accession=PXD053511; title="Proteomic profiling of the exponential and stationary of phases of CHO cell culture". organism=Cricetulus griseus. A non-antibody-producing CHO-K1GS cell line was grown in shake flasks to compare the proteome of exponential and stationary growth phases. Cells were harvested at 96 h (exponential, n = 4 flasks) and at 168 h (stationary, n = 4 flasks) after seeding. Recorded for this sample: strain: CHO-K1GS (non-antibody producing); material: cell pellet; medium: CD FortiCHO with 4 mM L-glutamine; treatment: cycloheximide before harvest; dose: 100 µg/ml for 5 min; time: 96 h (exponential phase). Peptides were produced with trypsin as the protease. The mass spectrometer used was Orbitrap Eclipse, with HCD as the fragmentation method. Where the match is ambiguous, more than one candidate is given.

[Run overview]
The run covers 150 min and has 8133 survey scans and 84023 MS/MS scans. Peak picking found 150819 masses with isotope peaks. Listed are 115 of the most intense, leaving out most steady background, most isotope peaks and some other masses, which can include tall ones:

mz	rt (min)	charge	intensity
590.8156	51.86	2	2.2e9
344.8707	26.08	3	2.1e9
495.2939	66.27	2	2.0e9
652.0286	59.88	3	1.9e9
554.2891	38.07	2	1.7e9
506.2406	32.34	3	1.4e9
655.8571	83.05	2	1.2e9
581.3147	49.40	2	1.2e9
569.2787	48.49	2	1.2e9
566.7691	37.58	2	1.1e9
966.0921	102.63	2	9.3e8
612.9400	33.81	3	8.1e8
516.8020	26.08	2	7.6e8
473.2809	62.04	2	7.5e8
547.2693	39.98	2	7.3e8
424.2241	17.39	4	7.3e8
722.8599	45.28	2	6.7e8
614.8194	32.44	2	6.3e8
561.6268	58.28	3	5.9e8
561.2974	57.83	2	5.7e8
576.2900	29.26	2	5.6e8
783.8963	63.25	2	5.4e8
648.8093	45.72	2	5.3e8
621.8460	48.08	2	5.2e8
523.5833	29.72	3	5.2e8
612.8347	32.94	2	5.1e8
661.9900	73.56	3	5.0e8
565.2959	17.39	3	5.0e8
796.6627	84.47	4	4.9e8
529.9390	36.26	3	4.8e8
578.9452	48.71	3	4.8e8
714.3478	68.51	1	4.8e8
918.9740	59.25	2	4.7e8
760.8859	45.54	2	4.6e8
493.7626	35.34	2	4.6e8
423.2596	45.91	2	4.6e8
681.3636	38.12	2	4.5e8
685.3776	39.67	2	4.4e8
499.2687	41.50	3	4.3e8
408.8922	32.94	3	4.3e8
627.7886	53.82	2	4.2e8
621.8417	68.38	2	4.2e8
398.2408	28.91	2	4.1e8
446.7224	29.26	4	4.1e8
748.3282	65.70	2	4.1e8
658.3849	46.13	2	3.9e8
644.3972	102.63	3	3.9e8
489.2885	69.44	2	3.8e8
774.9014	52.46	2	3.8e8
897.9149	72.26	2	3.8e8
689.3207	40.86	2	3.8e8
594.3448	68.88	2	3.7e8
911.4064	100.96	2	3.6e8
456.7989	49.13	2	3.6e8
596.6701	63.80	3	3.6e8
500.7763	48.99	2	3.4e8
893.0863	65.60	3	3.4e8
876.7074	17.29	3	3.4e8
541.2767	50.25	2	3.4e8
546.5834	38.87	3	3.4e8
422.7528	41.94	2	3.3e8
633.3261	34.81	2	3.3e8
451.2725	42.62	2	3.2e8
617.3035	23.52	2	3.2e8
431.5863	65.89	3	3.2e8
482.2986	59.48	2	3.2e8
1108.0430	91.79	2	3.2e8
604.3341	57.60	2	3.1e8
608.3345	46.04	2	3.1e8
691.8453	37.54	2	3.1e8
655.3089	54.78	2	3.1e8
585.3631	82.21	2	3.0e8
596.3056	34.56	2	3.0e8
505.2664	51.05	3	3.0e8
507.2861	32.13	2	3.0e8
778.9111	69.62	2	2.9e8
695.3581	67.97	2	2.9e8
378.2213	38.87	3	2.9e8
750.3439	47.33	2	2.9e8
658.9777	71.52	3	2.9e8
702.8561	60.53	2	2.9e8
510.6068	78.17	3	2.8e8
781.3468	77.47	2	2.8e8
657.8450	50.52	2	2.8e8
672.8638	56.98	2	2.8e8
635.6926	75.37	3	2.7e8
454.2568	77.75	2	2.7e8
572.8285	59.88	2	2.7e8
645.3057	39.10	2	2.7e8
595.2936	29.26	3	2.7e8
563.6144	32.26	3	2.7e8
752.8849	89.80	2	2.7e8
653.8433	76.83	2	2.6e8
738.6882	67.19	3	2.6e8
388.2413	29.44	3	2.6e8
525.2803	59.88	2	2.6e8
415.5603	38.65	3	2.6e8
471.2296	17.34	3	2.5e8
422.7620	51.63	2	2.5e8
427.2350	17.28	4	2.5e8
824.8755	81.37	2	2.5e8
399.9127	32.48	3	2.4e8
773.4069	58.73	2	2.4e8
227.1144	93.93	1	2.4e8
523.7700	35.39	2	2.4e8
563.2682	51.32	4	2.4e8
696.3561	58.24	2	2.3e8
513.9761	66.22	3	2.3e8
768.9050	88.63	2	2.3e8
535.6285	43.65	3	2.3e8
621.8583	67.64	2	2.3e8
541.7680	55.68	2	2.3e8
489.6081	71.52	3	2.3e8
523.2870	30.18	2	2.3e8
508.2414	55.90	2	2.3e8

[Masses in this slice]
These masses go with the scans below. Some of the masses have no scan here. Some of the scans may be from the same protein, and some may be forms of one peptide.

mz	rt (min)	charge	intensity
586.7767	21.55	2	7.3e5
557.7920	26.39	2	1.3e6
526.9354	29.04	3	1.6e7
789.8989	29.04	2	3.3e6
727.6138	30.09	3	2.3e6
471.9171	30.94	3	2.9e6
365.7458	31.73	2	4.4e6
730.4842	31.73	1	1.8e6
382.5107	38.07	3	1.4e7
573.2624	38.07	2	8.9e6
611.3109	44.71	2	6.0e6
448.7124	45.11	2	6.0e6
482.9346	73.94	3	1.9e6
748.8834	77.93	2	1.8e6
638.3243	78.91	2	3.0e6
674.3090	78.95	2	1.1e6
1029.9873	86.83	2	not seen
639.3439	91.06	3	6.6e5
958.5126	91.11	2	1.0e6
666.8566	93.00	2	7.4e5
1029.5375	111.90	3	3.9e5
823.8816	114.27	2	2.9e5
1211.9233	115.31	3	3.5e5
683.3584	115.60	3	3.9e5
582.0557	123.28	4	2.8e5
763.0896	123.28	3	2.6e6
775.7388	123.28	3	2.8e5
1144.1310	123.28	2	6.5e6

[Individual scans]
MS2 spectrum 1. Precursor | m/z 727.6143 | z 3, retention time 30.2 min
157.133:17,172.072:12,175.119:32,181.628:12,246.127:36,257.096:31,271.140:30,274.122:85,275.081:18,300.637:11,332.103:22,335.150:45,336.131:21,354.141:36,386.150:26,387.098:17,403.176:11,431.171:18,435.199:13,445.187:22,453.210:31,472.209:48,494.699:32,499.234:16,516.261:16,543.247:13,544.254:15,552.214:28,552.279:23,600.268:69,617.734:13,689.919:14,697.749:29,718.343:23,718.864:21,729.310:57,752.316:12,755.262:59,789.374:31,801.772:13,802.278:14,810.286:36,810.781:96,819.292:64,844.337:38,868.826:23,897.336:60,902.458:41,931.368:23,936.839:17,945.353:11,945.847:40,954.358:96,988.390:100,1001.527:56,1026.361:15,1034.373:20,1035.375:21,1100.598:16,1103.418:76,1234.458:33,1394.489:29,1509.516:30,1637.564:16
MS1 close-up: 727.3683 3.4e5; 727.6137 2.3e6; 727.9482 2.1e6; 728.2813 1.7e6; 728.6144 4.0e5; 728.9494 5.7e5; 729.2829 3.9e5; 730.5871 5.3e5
Best hit: LC(cam)NGVQDC(cam)MDGSDEGAHC(cam)R
ID confidence: almost certain, 99%
Protein: Prolow-density lipoprotein receptor-related protein 1 (Lrp1, A0A8C2LX46)
Labelled peaks: y1 +R 175.12 | y2 +C(cam) 335.15 | y3 +H 472.21 | y4 +A 543.25 | y5 +G 600.27 | y5^2+ 300.64 | y6 +E 729.31 | y7 +D 844.34 | y8 +S 931.37 | y9 +G 988.39 | y9^2+ 494.70 | y10 +D 1103.42 | y10^2+ 552.21 | y11 +M 1234.46 | y11^2+ 617.73 | y12 +C(cam) 1394.49 | y12^2+ 697.75 | y13 +D 1509.52 | y13^2+ 755.26 | y14 +Q 1637.56 | y14^2+ 819.29 | y15^2+ +V 868.83 | y16^2+ +G 897.34 | y17^2+ +N 954.36 | y18^2+ +C(cam) 1034.37 | y18^3+ 689.92 | b2 +LC(cam) 274.12 | b4 +NG 445.19 | b5 +V 544.25 | y14-H2O^2+ 810.29 | y14-NH3^2+ 810.78 | y17-H2O^2+ 945.35 | y17-NH3^2+ 945.85 | a2 246.13 | a5 516.26 | int NG 172.07 | int NGV 271.14 | int C(cam)N 275.08 | int C(cam)NG 332.10 | int C(cam)NGV 431.17

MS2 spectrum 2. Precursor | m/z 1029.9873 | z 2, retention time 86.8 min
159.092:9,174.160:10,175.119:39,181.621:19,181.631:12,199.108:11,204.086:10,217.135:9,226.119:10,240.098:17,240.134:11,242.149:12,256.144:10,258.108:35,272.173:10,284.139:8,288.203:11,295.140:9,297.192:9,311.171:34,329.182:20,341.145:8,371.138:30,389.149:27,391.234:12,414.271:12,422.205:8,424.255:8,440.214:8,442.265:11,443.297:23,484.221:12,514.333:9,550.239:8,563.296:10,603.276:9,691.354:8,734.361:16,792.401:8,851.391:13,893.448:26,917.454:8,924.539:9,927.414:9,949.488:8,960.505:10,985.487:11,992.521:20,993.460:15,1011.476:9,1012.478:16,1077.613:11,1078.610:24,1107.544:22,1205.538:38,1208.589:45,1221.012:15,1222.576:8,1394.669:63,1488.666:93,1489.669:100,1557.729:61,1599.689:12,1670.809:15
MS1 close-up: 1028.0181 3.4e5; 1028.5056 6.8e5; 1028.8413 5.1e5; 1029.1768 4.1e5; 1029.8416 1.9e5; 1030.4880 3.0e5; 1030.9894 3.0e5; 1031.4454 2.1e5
Best hit: EQMIYWTDVTTQGSMIR
ID confidence: almost certain, 99%
Protein: Prolow-density lipoprotein receptor-related protein 1 (Lrp1, A0A8C2LX46)
Labelled peaks: y1 +R 175.12 | y2 +I 288.20 | y5 +GSM 563.30 | y6 +Q 691.35 | y7 +T 792.40 | y8 +T 893.45 | y9 +V 992.52 | y10 +D 1107.54 | y11 +T 1208.59 | y12 +W 1394.67 | y13 +Y 1557.73 | y14 +I 1670.81 | b2 +EQ 258.11 | b3 +M 389.15 | b2-H2O 240.10 | b3-H2O 371.14 | b4-H2O 484.22 | immonium W 159.09
Likely interfering peptide: GLSALQPWPDQMAIAC(cam)GSR/2 at m/z 1029.50, with b4 329.18 | b5 442.27 | y5 550.24 | y7 734.36 | y9 993.46 | y11 1205.54 | y13 1488.67

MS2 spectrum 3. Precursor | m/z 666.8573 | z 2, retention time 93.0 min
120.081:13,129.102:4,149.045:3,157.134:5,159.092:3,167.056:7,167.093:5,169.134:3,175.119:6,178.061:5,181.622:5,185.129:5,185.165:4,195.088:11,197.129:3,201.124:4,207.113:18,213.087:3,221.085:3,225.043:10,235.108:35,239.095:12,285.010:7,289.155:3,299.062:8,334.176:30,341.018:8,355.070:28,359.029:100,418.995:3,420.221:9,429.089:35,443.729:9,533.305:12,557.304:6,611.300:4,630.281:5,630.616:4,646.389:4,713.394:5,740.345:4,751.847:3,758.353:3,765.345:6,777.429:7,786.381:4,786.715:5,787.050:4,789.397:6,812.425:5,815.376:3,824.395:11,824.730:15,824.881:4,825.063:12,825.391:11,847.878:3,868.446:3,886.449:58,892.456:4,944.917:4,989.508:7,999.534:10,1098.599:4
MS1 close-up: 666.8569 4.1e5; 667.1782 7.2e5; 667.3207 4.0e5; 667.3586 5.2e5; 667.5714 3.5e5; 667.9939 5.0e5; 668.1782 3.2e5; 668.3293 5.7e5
Best hit: SFVLPPWMVEK
ID confidence: highly likely, 90%
Protein: Deoxynucleotidyltransferase terminal-interacting protein 1 (Dnttip1, A0A9J7GC99)
Labelled peaks: y6 789.40 | y7 +P 886.45 | y7^2+ 443.73 | y8 +L 999.53 | y9 +V 1098.60 | b2 +SF 235.11 | b3 +V 334.18 | y1-H2O 129.10 | y7-H2O 868.45 | a2 207.11 | int PPWMV 611.30 | int PPWMVE 740.35 | immonium F 120.08 | immonium W 159.09

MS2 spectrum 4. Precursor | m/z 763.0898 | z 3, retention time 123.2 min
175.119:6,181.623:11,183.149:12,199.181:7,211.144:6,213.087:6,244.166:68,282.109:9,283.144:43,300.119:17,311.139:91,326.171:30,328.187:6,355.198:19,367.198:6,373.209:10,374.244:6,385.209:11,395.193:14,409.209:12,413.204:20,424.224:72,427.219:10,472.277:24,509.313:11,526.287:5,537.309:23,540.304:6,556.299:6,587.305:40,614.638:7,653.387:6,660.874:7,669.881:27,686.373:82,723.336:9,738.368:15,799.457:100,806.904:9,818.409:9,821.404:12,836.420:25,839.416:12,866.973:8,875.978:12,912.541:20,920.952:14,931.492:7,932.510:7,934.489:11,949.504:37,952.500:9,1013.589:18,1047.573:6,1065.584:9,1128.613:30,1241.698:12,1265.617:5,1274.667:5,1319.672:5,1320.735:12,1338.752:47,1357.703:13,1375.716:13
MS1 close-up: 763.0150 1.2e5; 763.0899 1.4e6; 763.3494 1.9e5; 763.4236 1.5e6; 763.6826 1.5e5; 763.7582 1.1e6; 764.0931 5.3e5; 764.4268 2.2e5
Best hit: YFILPDSLPLDTLLVDVEPK
ID confidence: almost certain, 99%
Protein: Small nuclear ribonucleoprotein Sm D1 (Snrpd1, A0A8C2MQG7)
Labelled peaks: y2 +PK 244.17 | y3 +E 373.21 | y4 +V 472.28 | y5 +D 587.31 | y6 +V 686.37 | y7 +L 799.46 | y8 +L 912.54 | y9 +T 1013.59 | y10 +D 1128.61 | y11 +L 1241.70 | y12 +P 1338.75 | y12^2+ 669.88 | y16^2+ 875.98 | b2 +YF 311.14 | b3 +I 424.22 | b4 +L 537.31 | b7 +PDS 836.42 | b8 +L 949.50 | b11 +PLD 1274.67 | b12 +T 1375.72 | y3-H2O 355.20 | y10-NH3^2+ 556.30 | y12-H2O 1320.74 | y12-H2O^2+ 660.87 | y16-H2O^2+ 866.97 | b7-H2O 818.41 | b8-H2O 931.49 | b12-H2O 1357.70 | a2 283.14 | a4 509.31 | int LP-CO 183.15 | int LP 211.14 | int PD 213.09 | int PDS-H2O 282.11 | int PDS 300.12 | int LPD 326.17 | int LVD 328.19 | int FIL 374.24 | int LPDS 413.20 | int PLDT 427.22 | int PLDTL 540.30 | int PLDTLL 653.39

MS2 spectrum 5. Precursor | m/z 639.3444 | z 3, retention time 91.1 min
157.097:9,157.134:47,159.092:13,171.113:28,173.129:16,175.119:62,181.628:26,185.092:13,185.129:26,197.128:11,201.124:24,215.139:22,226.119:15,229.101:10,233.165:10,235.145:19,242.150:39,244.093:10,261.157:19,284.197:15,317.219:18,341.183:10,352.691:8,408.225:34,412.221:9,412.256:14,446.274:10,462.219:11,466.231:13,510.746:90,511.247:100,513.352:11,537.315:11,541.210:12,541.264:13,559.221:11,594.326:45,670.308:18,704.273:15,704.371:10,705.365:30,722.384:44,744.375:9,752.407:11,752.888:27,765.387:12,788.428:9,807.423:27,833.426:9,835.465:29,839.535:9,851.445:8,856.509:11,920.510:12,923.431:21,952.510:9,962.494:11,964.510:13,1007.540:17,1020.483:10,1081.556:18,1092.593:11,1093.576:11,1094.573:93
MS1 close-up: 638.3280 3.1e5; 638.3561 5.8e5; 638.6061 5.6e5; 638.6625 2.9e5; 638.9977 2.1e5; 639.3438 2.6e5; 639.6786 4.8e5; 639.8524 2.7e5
Best hit: AVLQPSINEEIQSVFNK
ID confidence: almost certain, 99%
Protein: Deoxynucleotidyltransferase terminal-interacting protein 1 (Dnttip1, A0A9J7GC99)
Labelled peaks: y2 +NK 261.16 | y3 +F 408.23 | y5 +SV 594.33 | y6 +Q 722.38 | y7 +I 835.47 | y8 +E 964.51 | y13^2+ 752.89 | b2 +AV 171.11 | b3 +L 284.20 | b4 +Q 412.26 | b9 952.51 | b10 +E 1081.56 | y6-NH3 705.37 | y6-H2O^2+ 352.69 | y13-NH3^2+ 744.38 | int PSIN 412.22 | int PSINE 541.26 | int PSINEE 670.31

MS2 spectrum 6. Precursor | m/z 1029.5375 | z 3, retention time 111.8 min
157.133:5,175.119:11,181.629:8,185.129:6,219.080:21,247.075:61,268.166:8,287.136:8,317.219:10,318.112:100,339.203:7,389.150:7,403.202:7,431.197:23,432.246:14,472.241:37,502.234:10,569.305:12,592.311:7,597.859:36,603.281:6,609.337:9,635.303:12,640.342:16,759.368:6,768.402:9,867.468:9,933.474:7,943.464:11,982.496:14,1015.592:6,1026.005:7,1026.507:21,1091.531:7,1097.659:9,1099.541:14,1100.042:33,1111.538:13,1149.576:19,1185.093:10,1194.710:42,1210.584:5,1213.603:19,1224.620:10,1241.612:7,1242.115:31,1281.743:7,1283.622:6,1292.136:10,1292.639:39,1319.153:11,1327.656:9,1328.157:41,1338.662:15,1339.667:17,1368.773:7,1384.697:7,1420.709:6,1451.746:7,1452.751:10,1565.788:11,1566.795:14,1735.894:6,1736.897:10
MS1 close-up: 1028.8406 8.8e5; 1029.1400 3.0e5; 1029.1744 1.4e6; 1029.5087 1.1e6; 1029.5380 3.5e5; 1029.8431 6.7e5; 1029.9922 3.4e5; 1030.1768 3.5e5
Best hit: QNPGLVYGNPYSGIQESSPPSLLAAIVADK at M+1
ID confidence: about even, 60%
Protein: Calcium-binding and coiled-coil domain-containing protein 2 (Calcoco2, G3HJN1), if the peptide is right
Labelled peaks: y4 432.25 | y11 1097.66 | y12 +P 1194.71 | y12^2+ 597.86 | y13 +S 1281.74 | y14 +S 1368.77 | b6 609.34 | b9 +YGN 943.46 | b6-NH3 592.31

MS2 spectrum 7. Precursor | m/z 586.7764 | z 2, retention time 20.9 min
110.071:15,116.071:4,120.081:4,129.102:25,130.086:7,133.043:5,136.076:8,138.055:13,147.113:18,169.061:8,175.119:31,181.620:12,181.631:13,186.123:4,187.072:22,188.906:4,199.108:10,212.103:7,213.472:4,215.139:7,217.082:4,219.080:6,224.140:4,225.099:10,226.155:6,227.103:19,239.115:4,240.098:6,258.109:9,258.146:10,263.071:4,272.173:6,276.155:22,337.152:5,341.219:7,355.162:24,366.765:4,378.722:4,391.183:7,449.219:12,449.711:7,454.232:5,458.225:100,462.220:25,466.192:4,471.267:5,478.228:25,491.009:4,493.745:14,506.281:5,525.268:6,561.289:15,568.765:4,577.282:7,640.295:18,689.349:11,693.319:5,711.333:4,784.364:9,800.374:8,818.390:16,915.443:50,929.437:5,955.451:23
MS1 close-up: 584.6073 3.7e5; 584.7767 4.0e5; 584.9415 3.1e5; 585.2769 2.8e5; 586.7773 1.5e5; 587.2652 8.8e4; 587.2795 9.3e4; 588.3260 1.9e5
Best hit: EGAPEQVADEK
ID confidence: almost certain, 99%
Protein: Condensin complex subunit 2 (Ncaph, A0A9J7JTW2)
Labelled peaks: y1 +K 147.11 | y2 +E 276.16 | y3 +D 391.18 | y4 +A 462.22 | y5 +V 561.29 | y6 +Q 689.35 | y7 +E 818.39 | y8 +P 915.44 | y8^2+ 458.23 | y9^2+ +A 493.75 | b2 +EG 187.07 | b3 +A 258.11 | b4 +P 355.16 | b7 +EQV 711.33 | y1-H2O 129.10 | y1-NH3 130.09 | y2-H2O 258.15 | y7-H2O 800.37 | y8-H2O^2+ 449.22 | y8-NH3^2+ 449.71 | b2-H2O 169.06 | b3-H2O 240.10 | b4-H2O 337.15 | b5-H2O 466.19 | b7-H2O 693.32 | int PE-CO 199.11 | int PE 227.10 | int PEQV 454.23 | int PEQVA 525.27 | int PEQVAD 640.30

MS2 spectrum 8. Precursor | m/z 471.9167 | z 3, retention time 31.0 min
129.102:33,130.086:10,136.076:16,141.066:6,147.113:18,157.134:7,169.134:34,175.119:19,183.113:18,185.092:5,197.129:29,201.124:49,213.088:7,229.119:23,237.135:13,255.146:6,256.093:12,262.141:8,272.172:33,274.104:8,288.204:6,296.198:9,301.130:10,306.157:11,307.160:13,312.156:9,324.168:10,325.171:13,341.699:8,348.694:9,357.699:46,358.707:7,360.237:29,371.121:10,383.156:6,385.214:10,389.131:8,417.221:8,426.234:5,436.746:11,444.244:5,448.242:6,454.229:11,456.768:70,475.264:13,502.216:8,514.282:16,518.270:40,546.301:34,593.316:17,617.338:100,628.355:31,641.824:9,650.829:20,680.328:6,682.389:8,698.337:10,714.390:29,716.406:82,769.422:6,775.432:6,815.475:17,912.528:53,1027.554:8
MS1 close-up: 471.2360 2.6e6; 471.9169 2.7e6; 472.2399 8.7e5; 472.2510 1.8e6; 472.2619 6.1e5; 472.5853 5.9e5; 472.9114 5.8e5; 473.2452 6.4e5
Best hit: LDGTDPVVAADGKR
ID confidence: almost certain, 99%
Protein: Prolow-density lipoprotein receptor-related protein 1 (Lrp1, A0A8C2LX46)
Labelled peaks: y1 +R 175.12 | y3 +GK 360.24 | y4 +D 475.26 | y5 +A 546.30 | y6 +A 617.34 | y7 +V 716.41 | y7^2+ 358.71 | y8 +V 815.48 | y9 +P 912.53 | y9^2+ 456.77 | y10 +D 1027.55 | y10^2+ 514.28 | y12^2+ +GT 593.32 | y13^2+ +D 650.83 | b2 +LD 229.12 | b5 +GTD 502.22 | b7 +PV 698.34 | y13-H2O^2+ 641.82 | b7-H2O 680.33 | a2 201.12 | int PV-CO 169.13 | int DP-CO 185.09 | int PV 197.13 | int DP 213.09 | int DGT-H2O 256.09 | int DGT 274.10 | int PVV 296.20 | int DPV 312.16 | int DGTD 389.13

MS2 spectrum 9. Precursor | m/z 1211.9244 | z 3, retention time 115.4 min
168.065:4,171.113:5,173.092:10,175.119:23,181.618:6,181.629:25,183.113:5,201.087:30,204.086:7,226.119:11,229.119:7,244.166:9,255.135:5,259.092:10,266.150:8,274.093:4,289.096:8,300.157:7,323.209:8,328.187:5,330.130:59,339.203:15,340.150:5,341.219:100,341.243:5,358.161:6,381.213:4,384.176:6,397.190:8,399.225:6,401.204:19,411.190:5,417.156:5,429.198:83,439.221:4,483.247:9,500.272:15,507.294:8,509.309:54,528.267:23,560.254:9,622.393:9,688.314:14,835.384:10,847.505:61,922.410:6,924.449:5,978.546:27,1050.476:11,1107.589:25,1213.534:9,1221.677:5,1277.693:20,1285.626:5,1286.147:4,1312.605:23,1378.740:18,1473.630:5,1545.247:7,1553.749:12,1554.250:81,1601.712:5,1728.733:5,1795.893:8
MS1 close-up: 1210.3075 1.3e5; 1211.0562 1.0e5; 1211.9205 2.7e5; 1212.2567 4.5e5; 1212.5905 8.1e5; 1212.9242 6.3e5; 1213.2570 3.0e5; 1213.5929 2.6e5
Best hit: AEEVVPPAMYQFSQYVC(cam)QQTGLEMPQLPAPPK
ID confidence: highly likely, 90%
Protein: MICOS complex subunit MIC13 (Micos13, G3HCJ0)
Labelled peaks: y2 +PK 244.17 | y3 +P 341.22 | y3^2+ 171.11 | y5 +PA 509.31 | y6 +L 622.39 | y8 +PQ 847.51 | y9 +M 978.55 | y10 +E 1107.59 | y12 +GL 1277.69 | y13 +T 1378.74 | y27^2+ 1553.75 | b2 +AE 201.09 | b3 +E 330.13 | b4 +V 429.20 | b5 +V 528.27 | b9 924.45 | y3-H2O 323.21 | y27-NH3^2+ 1545.25 | b4-H2O 411.19 | a2 173.09 | a4 401.20 | a5 500.27 | int PQ 226.12 | int EV 229.12 | int EE 259.09 | int PPA 266.15 | int C(cam)Q 289.10 | int GLE 300.16 | int EVV 328.19 | int PQL 339.20 | int EEV-H2O 340.15 | int EEV 358.16 | int PPAM 397.19 | int C(cam)QQ 417.16 | int PQLPA 507.29 | int PPAMY 560.25 | int PPAMYQ 688.31

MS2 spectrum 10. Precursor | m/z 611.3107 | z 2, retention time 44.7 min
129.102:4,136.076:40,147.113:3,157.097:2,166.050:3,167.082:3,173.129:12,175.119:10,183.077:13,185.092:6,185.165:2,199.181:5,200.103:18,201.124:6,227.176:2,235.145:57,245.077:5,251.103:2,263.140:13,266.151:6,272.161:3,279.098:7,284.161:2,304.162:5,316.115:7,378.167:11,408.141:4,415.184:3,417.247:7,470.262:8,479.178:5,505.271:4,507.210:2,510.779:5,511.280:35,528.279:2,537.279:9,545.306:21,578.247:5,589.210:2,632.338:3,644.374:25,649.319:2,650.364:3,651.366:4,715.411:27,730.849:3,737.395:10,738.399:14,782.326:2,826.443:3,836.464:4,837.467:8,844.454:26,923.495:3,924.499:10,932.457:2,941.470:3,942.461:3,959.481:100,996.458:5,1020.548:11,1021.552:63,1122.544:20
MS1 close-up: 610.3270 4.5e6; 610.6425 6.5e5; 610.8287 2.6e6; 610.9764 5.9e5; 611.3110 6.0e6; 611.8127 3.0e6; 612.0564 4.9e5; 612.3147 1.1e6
Best hit: VYDEAVQLER
ID confidence: almost certain, 99%
Protein: Prolow-density lipoprotein receptor-related protein 1 (Lrp1, A0A8C2LX46)
Labelled peaks: y1 +R 175.12 | y2 +E 304.16 | y3 +L 417.25 | y4 +Q 545.31 | y5 +V 644.37 | y6 +A 715.41 | y7 +E 844.45 | y8 +D 959.48 | y9 +Y 1122.54 | b2 +VY 263.14 | b3 +D 378.17 | b4 +E 507.21 | b5 +A 578.25 | y4-NH3 528.28 | y7-H2O 826.44 | y8-H2O 941.47 | y8-NH3 942.46 | a2 235.15 | int DE 245.08 | int YD-CO 251.10 | int YD 279.10 | int DEA 316.12 | int YDE 408.14 | int DEAV 415.18 | int VQLE 470.26 | int YDEA 479.18 | immonium Y 136.08
Likely interfering peptide: AQPSVSLGAAYR/2 at m/z 610.33, with b2 200.10 | y5 537.28 | y6 650.36 | y7 737.40 | y8 836.46 | y9 923.50 | y10 1020.55

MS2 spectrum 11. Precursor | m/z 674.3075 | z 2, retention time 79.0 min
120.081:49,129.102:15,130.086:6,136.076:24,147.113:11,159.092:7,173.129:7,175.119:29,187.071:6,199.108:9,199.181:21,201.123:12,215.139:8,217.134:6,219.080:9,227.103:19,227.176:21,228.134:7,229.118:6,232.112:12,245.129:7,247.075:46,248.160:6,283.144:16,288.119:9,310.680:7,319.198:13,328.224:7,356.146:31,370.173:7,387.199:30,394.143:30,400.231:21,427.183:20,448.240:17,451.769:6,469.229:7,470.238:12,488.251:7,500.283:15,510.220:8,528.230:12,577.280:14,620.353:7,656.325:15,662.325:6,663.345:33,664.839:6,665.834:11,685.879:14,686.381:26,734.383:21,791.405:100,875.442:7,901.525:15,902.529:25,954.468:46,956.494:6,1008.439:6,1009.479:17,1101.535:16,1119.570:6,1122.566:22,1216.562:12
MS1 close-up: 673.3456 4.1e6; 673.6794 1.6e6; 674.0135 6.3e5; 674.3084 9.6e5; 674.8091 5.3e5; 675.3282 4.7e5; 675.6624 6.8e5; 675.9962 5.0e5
Best hit: MDFYGAYLPDR
ID confidence: almost certain, 99%
Protein: Calcium-binding and coiled-coil domain-containing protein 2 (Calcoco2, G3HJN1)
Labelled peaks: y1 +R 175.12 | y3 +PD 387.20 | y4 +L 500.28 | y5 +Y 663.35 | y6 +A 734.38 | y7 +G 791.41 | y8 +Y 954.47 | y9 +F 1101.54 | y10 +D 1216.56 | b2 +MD 247.08 | b3 +F 394.14 | y3-NH3 370.17 | y8-NH3^2+ 469.23 | a2 219.08 | immonium F 120.08 | immonium Y 136.08

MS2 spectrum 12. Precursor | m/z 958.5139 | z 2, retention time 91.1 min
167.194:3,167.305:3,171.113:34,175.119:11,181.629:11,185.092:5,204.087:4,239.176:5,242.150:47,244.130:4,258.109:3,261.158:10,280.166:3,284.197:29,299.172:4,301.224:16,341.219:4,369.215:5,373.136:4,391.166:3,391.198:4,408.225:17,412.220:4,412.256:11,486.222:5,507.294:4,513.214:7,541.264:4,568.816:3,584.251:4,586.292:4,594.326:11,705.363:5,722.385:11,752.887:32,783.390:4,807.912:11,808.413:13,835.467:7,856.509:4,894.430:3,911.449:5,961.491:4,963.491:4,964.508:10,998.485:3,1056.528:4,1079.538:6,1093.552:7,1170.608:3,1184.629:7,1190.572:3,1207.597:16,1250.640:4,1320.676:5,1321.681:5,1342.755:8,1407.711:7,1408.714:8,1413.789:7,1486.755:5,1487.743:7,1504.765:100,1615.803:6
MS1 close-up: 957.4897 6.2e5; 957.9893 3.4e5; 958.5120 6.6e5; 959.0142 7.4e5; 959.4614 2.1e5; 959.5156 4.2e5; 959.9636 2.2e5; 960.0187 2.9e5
The same neutral mass as scan 5, in a different charge state and at about the same time. Recurring here: that scan's b4, y2, y3, y5, y6, y7, y8 and y13^2+.
Best hit: AVLQPSINEEIQSVFNK
ID confidence: almost certain, 99%
Protein: Deoxynucleotidyltransferase terminal-interacting protein 1 (Dnttip1, A0A9J7GC99)
Labelled peaks: y2 +NK 261.16 | y3 +F 408.23 | y4 +V 507.29 | y5 +S 594.33 | y6 +Q 722.39 | y7 +I 835.47 | y8 +E 964.51 | y9 +E 1093.55 | y10 +N 1207.60 | y11 +I 1320.68 | y12 +S 1407.71 | y13 +P 1504.77 | y13^2+ 752.89 | b2 +AV 171.11 | b3 +L 284.20 | b4 +Q 412.26 | y2-NH3 244.13 | y3-NH3 391.20 | y6-NH3 705.36 | y10-NH3 1190.57 | y13-H2O 1486.76 | y13-NH3 1487.74 | y14-NH3 1615.80 | y14-H2O^2+ 807.91 | int PS 185.09 | int LQ 242.15 | int VLQ 341.22 | int NEE 373.14 | int PSIN 412.22 | int INEE 486.22 | int PSINE 541.26 | y14-H2O^2+ isotope 808.41 | y11 isotope 1321.68 | y12 isotope 1408.71

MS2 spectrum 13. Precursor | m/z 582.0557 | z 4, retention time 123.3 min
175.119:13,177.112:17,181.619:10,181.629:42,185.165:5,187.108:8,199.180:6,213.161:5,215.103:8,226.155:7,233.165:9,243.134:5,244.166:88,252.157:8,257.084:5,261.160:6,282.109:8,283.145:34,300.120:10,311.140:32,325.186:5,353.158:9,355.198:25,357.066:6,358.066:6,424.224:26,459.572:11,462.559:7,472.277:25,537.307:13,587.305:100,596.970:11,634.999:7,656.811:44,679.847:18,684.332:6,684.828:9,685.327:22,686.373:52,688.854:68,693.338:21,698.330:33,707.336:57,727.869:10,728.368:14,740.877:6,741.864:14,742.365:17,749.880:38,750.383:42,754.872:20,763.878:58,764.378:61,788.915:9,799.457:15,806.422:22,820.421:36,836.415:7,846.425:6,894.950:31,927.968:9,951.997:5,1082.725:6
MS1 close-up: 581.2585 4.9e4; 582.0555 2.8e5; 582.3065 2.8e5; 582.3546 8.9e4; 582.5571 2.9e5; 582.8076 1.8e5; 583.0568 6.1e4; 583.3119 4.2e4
Against scan 4, this peptide measures about 37.95 Da heavier. Recurring here: that scan's b3, b4, b7, y2, y4, y5, y6 and y7. Moved by the same mass, divided by the ion's charge: that scan's y12^2+ to 688.85, y16^2+ to 894.95.
Best hit: YFILPDSLPLDTLLVDVEPK and a calcium ion in place of two protons (+37.947 Da), position not fixed by the fragments
ID confidence: highly likely, 90%
Protein: Small nuclear ribonucleoprotein Sm D1 (Snrpd1, A0A8C2MQG7)
Labelled peaks: y2 +PK 244.17 | y3^2+ +E 187.11 | y4 +V 472.28 | y5 +D 587.31 | y6 +V 686.37 | y7 +L 799.46 | y12^2+ 688.85 | y14^2+ +SL 788.92 | y15^2+ +D 846.43 | y16^2+ +P 894.95 | b2 +YF 311.14 | b3 +I 424.22 | b4 +L 537.31 | b7 +PDS 836.42 | y2-H2O 226.16 | y3-H2O 355.20 | y12-H2O^2+ 679.85 | a2 283.15 | int LV-CO 185.17 | int LV 213.16 | int VD 215.10 | int FI-CO 233.17 | int FI 261.16 | int PDS-H2O 282.11 | int PDS 300.12

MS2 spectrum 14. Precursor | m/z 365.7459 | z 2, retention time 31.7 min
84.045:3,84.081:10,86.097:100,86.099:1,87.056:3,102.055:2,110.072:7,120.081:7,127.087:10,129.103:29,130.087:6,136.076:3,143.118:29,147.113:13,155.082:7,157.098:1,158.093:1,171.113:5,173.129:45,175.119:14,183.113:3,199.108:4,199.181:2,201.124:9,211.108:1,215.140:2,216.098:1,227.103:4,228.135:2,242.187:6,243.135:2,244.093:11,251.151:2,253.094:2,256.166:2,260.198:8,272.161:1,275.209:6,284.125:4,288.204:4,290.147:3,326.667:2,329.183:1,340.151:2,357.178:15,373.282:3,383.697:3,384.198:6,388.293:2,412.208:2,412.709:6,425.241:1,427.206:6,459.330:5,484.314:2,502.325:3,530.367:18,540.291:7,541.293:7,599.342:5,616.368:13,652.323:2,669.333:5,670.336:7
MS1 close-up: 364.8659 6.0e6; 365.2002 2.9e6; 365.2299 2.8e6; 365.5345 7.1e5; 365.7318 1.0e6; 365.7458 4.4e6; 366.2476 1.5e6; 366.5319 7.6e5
Best hit: SLAALKK
ID confidence: almost certain, 98%
Protein: Histone H2A type 1 (I79_008702, G3HDT6)
Labelled peaks: y1 +K 147.11 | y2 +K 275.21 | y3 +L 388.29 | y4 +A 459.33 | y5 +A 530.37 | b2 +SL 201.12 | b3 +A 272.16 | y1-H2O 129.10 | y1-NH3 130.09 | b2-H2O 183.11 | a2 173.13 | int LK 242.19 | int LAA 256.17 | immonium K-NH3 84.08 | immonium L/I 86.10

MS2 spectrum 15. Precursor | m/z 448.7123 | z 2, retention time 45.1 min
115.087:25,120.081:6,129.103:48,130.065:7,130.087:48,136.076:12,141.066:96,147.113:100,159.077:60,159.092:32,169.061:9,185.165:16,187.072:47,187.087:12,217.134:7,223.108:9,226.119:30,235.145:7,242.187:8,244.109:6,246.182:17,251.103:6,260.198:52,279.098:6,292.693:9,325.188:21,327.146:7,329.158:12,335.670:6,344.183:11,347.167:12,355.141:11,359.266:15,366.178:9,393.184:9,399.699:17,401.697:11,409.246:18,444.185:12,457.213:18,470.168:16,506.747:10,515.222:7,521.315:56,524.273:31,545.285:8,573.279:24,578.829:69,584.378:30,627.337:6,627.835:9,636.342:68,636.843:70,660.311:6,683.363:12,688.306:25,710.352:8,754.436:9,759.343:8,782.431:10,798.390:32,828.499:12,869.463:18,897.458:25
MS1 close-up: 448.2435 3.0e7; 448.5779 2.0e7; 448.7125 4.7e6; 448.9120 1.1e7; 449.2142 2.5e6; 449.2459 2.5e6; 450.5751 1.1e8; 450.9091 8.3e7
Best hit: EGWDYVK
ID confidence: almost certain, 99%
Protein: MICOS complex subunit MIC13 (Micos13, G3HCJ0)
Labelled peaks: y1 +K 147.11 | y2 +V 246.18 | y3 +Y 409.25 | y4 +D 524.27 | y5 +W 710.35 | b2 +EG 187.07 | y1-H2O 129.10 | y1-NH3 130.09 | y5-NH3^2+ 347.17 | b2-H2O 169.06 | b3-H2O 355.14 | b4-H2O 470.17 | a2 159.08 | immonium Y 136.08 | immonium W 159.09
Likely interfering peptide: ADDGRPFPQVIK/3 at m/z 448.24, with y2 260.20 | y3 359.27 | b5 515.22 | y5 584.38 | b7 759.34 | y7 828.50

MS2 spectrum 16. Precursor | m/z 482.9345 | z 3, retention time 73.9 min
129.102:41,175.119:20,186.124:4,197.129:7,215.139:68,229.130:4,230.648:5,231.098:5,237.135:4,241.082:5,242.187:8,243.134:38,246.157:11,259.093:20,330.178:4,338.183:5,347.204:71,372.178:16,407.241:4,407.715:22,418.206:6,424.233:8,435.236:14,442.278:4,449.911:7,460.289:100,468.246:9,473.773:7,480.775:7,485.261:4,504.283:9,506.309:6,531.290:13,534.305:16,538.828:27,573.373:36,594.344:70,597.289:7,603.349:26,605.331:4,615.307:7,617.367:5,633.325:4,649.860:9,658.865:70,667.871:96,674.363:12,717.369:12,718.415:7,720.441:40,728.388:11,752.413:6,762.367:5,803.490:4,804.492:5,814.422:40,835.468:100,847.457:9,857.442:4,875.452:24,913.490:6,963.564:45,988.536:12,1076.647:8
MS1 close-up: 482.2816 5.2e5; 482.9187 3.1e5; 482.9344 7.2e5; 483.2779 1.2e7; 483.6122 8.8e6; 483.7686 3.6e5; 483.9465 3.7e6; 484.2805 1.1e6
Best hit: VPSLHVPWLQDR
ID confidence: highly likely, 90%
Protein: Ribonuclease P protein subunit p38 (Rpp38, G3GVS1)
Labelled peaks: y1 +R 175.12 | y3 +QD 418.21 | y4 +L 531.29 | y5 +W 717.37 | y6 +P 814.42 | y6^2+ 407.72 | y7 +V 913.49 | y11^2+ 674.36 | y11^3+ 449.91 | b2 +VP 197.13 | b5 +SLH 534.31 | a5 506.31
Likely interfering peptide: IEEIKDFLLTAR/3 at m/z 483.28, with b2 243.13 | y2 246.16 | y3 347.20 | b3 372.18 | y4 460.29 | b4 485.26 | y5 573.37 | y6 720.44 | b6 728.39 | y7 835.47 | b7 875.45 | y8 963.56 | b8 988.54 | y9 1076.65

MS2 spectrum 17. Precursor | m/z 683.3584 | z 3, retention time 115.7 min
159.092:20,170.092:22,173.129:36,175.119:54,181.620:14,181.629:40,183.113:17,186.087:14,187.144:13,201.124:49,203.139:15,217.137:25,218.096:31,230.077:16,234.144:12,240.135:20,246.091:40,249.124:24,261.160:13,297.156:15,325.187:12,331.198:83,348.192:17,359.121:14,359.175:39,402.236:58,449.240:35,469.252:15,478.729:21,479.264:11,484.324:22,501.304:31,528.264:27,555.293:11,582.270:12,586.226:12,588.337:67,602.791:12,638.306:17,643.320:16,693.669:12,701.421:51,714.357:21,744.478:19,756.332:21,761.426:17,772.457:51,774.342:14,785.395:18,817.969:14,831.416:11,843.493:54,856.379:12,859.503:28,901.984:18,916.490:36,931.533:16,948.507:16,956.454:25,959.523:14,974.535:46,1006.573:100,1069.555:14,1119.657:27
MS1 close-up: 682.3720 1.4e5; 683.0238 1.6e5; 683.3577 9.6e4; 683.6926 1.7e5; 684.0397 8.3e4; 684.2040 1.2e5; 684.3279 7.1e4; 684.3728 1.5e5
Best hit: ESWNSGIISVMAALSVAPSK at M+1
ID confidence: almost certain, 99%
Protein: MICOS complex subunit MIC13 (Micos13, G3HCJ0)
Labelled peaks: y2 +SK 234.14 | y3 +P 331.20 | y4 +A 402.24 | y5 +V 501.30 | y6 +S 588.34 | y7 +L 701.42 | y8 +A 772.46 | y9 +A 843.49 | y10 +M 974.54 | b7 774.34 | b5-H2O 586.23 | b7-H2O 756.33 | b9-H2O 956.45 | immonium W 159.09

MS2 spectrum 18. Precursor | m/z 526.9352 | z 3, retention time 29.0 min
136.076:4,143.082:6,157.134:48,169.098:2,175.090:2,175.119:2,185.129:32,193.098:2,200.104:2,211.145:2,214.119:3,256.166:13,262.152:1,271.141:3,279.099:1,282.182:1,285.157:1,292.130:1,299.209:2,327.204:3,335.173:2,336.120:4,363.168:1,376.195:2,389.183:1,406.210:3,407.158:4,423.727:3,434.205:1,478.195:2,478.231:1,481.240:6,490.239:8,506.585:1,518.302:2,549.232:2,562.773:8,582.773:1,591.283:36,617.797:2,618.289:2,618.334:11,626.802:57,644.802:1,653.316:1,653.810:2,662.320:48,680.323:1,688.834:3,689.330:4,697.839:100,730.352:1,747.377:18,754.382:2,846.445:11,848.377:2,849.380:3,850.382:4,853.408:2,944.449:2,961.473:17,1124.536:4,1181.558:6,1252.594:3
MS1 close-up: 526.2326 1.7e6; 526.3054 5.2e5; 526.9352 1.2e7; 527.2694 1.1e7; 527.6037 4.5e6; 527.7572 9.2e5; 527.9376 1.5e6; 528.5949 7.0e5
Best hit: ALAAAGYDVEKNNSR
ID confidence: almost certain, 99%
Protein: Histone H2A type 1 (I79_008702, G3HDT6)
Labelled peaks: y1 +R 175.12 | y2 +S 262.15 | y3 +N 376.20 | y4 +N 490.24 | y6 +EK 747.38 | y7 +V 846.45 | y7^2+ 423.73 | y8^2+ +D 481.24 | y9 +Y 1124.54 | y9^2+ 562.77 | y10 +G 1181.56 | y10^2+ 591.28 | y11 +A 1252.59 | y11^2+ 626.80 | y12^2+ +A 662.32 | y13^2+ +A 697.84 | y14^2+ +L 754.38 | b2 +AL 185.13 | b3 +A 256.17 | b4 +A 327.20 | b10 961.47 | y6-NH3 730.35 | y8-NH3 944.45 | y10-NH3^2+ 582.77 | y11-H2O^2+ 617.80 | y11-NH3^2+ 618.29 | y12-H2O^2+ 653.32 | y12-NH3^2+ 653.81 | y13-H2O^2+ 688.83 | y13-NH3^2+ 689.33 | a2 157.13 | a4 299.21 | int AA 143.08 | int AAG 200.10 | int AAA 214.12 | int AAAG 271.14 | int YD 279.10 | int AGY 292.13 | int GYD 336.12 | int AAGY 363.17 | int AGYD 407.16 | immonium Y 136.08

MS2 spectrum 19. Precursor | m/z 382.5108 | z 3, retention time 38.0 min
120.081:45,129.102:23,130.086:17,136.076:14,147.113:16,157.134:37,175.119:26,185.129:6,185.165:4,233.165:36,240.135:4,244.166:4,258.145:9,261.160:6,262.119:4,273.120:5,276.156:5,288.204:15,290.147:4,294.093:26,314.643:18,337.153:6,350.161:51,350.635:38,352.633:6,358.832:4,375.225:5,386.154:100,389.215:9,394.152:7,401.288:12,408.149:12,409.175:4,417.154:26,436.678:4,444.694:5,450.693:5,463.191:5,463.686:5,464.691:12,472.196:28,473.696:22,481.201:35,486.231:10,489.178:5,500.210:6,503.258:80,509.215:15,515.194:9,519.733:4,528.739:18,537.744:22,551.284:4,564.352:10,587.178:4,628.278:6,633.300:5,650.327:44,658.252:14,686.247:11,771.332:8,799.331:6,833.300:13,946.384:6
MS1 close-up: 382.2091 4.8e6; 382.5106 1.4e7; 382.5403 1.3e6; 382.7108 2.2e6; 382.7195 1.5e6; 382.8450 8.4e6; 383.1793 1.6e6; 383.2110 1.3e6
Relative to scan 18, this peptide measures about 433.27 Da lighter. Shared peaks include scan 18's b2. Shifted by that mass, divided by the ion's charge: scan 18's y13^2+ to 481.20 (y9^2+ here), y14^2+ to 537.74 (y10^2+ here).
Best hit: ALAAAGYDVEK, carrying a calcium ion in place of two protons (+37.947 Da) at an undetermined site
ID confidence: highly likely, 90%
Protein: Histone H2A type 1 (I79_008702, G3HDT6)
Labelled peaks: y1 +K 147.11 | y2 +E 276.16 | y3 +V 375.23 | y9^2+ 481.20 | y10^2+ +L 537.74 | y10^3+ 358.83 | b2 +AL 185.13 | y1-H2O 129.10 | y1-NH3 130.09 | y2-H2O 258.15 | y8-H2O^2+ 436.68 | y9-H2O^2+ 472.20 | y10-H2O^2+ 528.74 | a2 157.13 | immonium Y 136.08

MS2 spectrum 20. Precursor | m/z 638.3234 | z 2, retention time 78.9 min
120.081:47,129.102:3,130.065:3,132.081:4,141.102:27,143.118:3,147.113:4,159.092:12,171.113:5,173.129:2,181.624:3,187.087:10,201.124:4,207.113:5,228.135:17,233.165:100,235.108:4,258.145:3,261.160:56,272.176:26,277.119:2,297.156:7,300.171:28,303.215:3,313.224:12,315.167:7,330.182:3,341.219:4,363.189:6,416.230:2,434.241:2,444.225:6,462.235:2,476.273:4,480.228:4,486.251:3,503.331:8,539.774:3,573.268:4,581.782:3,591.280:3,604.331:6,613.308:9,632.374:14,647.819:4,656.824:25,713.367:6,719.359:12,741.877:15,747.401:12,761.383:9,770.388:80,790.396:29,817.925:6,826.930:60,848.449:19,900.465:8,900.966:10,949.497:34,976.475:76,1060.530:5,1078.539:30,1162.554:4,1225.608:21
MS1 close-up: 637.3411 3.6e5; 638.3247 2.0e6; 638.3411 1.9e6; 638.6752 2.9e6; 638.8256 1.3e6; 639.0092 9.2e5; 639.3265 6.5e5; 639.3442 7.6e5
Best hit: LWWADQLSEK
ID confidence: almost certain, 99%
Protein: Prolow-density lipoprotein receptor-related protein 1 (Lrp1, A0A8C2LX46)
Labelled peaks: y1 +K 147.11 | y3 +SE 363.19 | y4 +L 476.27 | y5 +Q 604.33 | y6 +D 719.36 | y7 +A 790.40 | y8 +W 976.48 | y9 +W 1162.55 | y9^2+ 581.78 | b2 +LW 300.17 | b3 +W 486.25 | y1-H2O 129.10 | y2-H2O 258.15 | y8-NH3^2+ 480.23 | y9-NH3^2+ 573.27 | a2 272.18 | immonium W 159.09

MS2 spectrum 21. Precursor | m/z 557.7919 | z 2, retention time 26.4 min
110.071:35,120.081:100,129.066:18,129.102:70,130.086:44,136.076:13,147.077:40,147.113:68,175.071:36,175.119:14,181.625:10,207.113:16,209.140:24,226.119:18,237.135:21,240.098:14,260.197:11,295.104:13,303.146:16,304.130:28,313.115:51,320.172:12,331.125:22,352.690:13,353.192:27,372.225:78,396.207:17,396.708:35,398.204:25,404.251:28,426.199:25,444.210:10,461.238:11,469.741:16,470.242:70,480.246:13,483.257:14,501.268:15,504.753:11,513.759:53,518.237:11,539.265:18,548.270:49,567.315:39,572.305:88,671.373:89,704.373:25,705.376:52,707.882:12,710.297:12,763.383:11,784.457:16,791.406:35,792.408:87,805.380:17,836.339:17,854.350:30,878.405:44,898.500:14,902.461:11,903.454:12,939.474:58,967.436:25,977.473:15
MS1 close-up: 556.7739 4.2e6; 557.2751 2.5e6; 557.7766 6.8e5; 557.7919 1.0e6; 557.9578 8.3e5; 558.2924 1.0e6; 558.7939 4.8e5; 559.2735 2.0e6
Best hit: ESNLVAEPQK
ID confidence: almost certain, 99%
Protein: Condensin complex subunit 2 (Ncaph, A0A9J7JTW2)
Labelled peaks: y1 +K 147.11 | y3 +PQ 372.23 | y4 +E 501.27 | y5 +A 572.31 | y6 +V 671.37 | y7 +L 784.46 | y8 +N 898.50 | b3 +ESN 331.13 | b4 +L 444.21 | y1-H2O 129.10 | y1-NH3 130.09 | y4-H2O 483.26 | b3-H2O 313.12 | b4-H2O 426.20
Likely interfering peptide: SSFSHYSGLK/2 at m/z 556.77, with b2 175.07 | y2 260.20 | y4 404.25 | y5 567.32 | y6 704.37 | y7 791.41

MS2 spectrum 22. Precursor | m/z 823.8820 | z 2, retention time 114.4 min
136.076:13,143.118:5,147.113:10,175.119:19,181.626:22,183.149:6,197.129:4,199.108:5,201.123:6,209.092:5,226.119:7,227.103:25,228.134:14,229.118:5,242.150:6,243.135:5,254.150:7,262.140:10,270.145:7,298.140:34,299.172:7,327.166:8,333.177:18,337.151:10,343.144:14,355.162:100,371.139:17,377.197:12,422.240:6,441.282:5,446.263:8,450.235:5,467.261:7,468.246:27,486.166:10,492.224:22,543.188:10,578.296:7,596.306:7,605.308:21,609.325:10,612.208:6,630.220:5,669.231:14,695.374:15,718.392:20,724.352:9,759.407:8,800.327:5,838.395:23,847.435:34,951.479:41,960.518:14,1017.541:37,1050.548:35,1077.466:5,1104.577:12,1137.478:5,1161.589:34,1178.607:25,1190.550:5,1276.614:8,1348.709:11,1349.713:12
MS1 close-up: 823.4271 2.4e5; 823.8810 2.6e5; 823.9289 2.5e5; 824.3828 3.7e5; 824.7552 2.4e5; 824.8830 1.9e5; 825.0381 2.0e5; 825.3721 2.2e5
Best hit: C(cam)N(-nh3)LDGSGLEIIDAMR
ID confidence: more likely than not, 75%
Protein: Prolow-density lipoprotein receptor-related protein 1 (Lrp1, A0A8C2LX46), if the peptide is right
Labelled peaks: y1 +R 175.12 | y3 +AM 377.20 | y4 +D 492.22 | y5 +I 605.31 | y6 +I 718.39 | y7 +E 847.44 | y8 +L 960.52 | y9 +G 1017.54 | y10 +S 1104.58 | y11 +G 1161.59 | y12 +D 1276.61 | b3 +C(cam)N(-nh3)L 371.14 | b4 +D 486.17 | b5 +G 543.19 | b6 +S 630.22 | b8 +GL 800.33 | b6-H2O 612.21 | b7-H2O 669.23 | a3 343.14

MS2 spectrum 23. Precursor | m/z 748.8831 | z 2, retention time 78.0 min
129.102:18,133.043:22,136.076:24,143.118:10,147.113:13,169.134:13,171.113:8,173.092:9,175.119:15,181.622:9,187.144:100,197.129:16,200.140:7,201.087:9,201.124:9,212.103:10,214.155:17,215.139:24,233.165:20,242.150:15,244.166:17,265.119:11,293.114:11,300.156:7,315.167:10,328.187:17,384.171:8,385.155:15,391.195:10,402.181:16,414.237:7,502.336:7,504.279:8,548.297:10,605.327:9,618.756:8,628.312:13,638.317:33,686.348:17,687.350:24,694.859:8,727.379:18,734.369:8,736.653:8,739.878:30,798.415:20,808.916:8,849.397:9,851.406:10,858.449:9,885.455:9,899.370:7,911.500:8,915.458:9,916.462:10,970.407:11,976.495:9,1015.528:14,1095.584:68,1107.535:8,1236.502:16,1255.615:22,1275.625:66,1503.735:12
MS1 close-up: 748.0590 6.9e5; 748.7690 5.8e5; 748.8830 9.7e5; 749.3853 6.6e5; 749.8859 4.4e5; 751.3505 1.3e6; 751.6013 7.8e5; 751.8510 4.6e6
Best hit: QLC(cam)PSLAGFQFTK
ID confidence: almost certain, 99%
Protein: Condensin complex subunit 2 (Ncaph, A0A9J7JTW2)
Labelled peaks: y1 +K 147.11 | y6 727.38 | y7 +A 798.42 | y8 +L 911.50 | y10 +PS 1095.58 | y10^2+ 548.30 | y11 +C(cam) 1255.62 | y11^2+ 628.31 | b2 +QL 242.15 | b3 +C(cam) 402.18 | y1-H2O 129.10 | y7-NH3^2+ 391.20 | b3-H2O 384.17 | b3-NH3 385.16 | a2 214.16 | parent-H2O^2+ 739.88 | immonium C(cam) 133.04
Likely interfering peptide: TIGTGVVIDIPAMTEEDKNIK/3 at m/z 748.73, with b2 215.14 | y4 502.34 | y8 976.50 | y9 1107.54 | y11 1275.63 | y13 1503.74

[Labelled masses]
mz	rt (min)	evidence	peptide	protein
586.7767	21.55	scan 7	EGAPEQVADEK	Ncaph
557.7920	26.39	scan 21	ESNLVAEPQK	Ncaph
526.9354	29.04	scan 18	ALAAAGYDVEKNNSR	Histone H2A type 1 (G3HDT6)
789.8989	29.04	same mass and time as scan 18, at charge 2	ALAAAGYDVEKNNSR	Histone H2A type 1 (G3HDT6)
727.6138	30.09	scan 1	LC(cam)NGVQDC(cam)MDGSDEGAHC(cam)R	Lrp1
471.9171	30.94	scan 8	LDGTDPVVAADGKR	Lrp1
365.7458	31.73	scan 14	SLAALKK	Histone H2A type 1 (G3HDT6)
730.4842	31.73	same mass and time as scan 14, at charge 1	SLAALKK	Histone H2A type 1 (G3HDT6)
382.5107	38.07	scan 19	ALAAAGYDVEK plus a calcium ion in place of two protons (+37.947 Da), site not determined	Histone H2A type 1 (G3HDT6)
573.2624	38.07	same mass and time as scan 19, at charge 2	ALAAAGYDVEK with a calcium ion in place of two protons (+37.947 Da); the site is not settled	Histone H2A type 1 (G3HDT6)
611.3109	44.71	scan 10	VYDEAVQLER	Lrp1
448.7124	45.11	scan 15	EGWDYVK	Micos13
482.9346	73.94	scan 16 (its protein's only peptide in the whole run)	VPSLHVPWLQDR	Rpp38 (rests on one peptide)
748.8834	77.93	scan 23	QLC(cam)PSLAGFQFTK	Ncaph
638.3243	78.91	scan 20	LWWADQLSEK	Lrp1
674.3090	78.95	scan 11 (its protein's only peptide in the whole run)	MDFYGAYLPDR	Calcoco2 (rests on one peptide)
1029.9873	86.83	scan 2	EQMIYWTDVTTQGSMIR	Lrp1
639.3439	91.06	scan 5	AVLQPSINEEIQSVFNK	Dnttip1
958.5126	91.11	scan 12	AVLQPSINEEIQSVFNK	Dnttip1
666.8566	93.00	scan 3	SFVLPPWMVEK	Dnttip1
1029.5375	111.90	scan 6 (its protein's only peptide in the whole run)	QNPGLVYGNPYSGIQESSPPSLLAAIVADK at M+1 (uncertain)	Calcoco2, if the peptide is right (rests on one peptide)
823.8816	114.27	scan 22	C(cam)N(-nh3)LDGSGLEIIDAMR (uncertain)	Lrp1, if the peptide is right
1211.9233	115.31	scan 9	AEEVVPPAMYQFSQYVC(cam)QQTGLEMPQLPAPPK	Micos13
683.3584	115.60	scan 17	ESWNSGIISVMAALSVAPSK at M+1	Micos13
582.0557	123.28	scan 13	YFILPDSLPLDTLLVDVEPK with a calcium ion in place of two protons (+37.947 Da) (unlocalised)	Snrpd1
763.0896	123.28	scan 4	YFILPDSLPLDTLLVDVEPK	Snrpd1
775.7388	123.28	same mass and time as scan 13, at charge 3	YFILPDSLPLDTLLVDVEPK, carrying a calcium ion in place of two protons (+37.947 Da) at an undetermined site	Snrpd1
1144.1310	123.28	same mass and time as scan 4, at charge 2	YFILPDSLPLDTLLVDVEPK	Snrpd1

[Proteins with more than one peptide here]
- Scans 1, 2, 8, 10 and 20: 5 peptides of Prolow-density lipoprotein receptor-related protein 1 (Lrp1, A0A8C2LX46). These scans cover residues 92-110, 1799-1808, 1835-1844, 3068-3084 and 4074-4087 of its 4544 residues. Scan 22 may belong here too.
- Scans 3, 5 and 12: 2 peptides of Deoxynucleotidyltransferase terminal-interacting protein 1 (Dnttip1, A0A9J7GC99). These scans cover residues 72-88 and 296-306 of its 329 residues.
- Scans 7, 21 and 23: 3 peptides of Condensin complex subunit 2 (Ncaph, A0A9J7JTW2). These scans cover residues 308-320, 611-620 and 668-678 of its 734 residues.
- Scans 9, 15 and 17: 3 peptides of MICOS complex subunit MIC13 (Micos13, G3HCJ0). These scans cover residues 44-75, 83-102 and 109-115 of its 119 residues.
- Scans 14, 18 and 19: 3 peptides of Histone H2A type 1 (I79_008702, G3HDT6). These scans cover residues 170-191 of its 331 residues.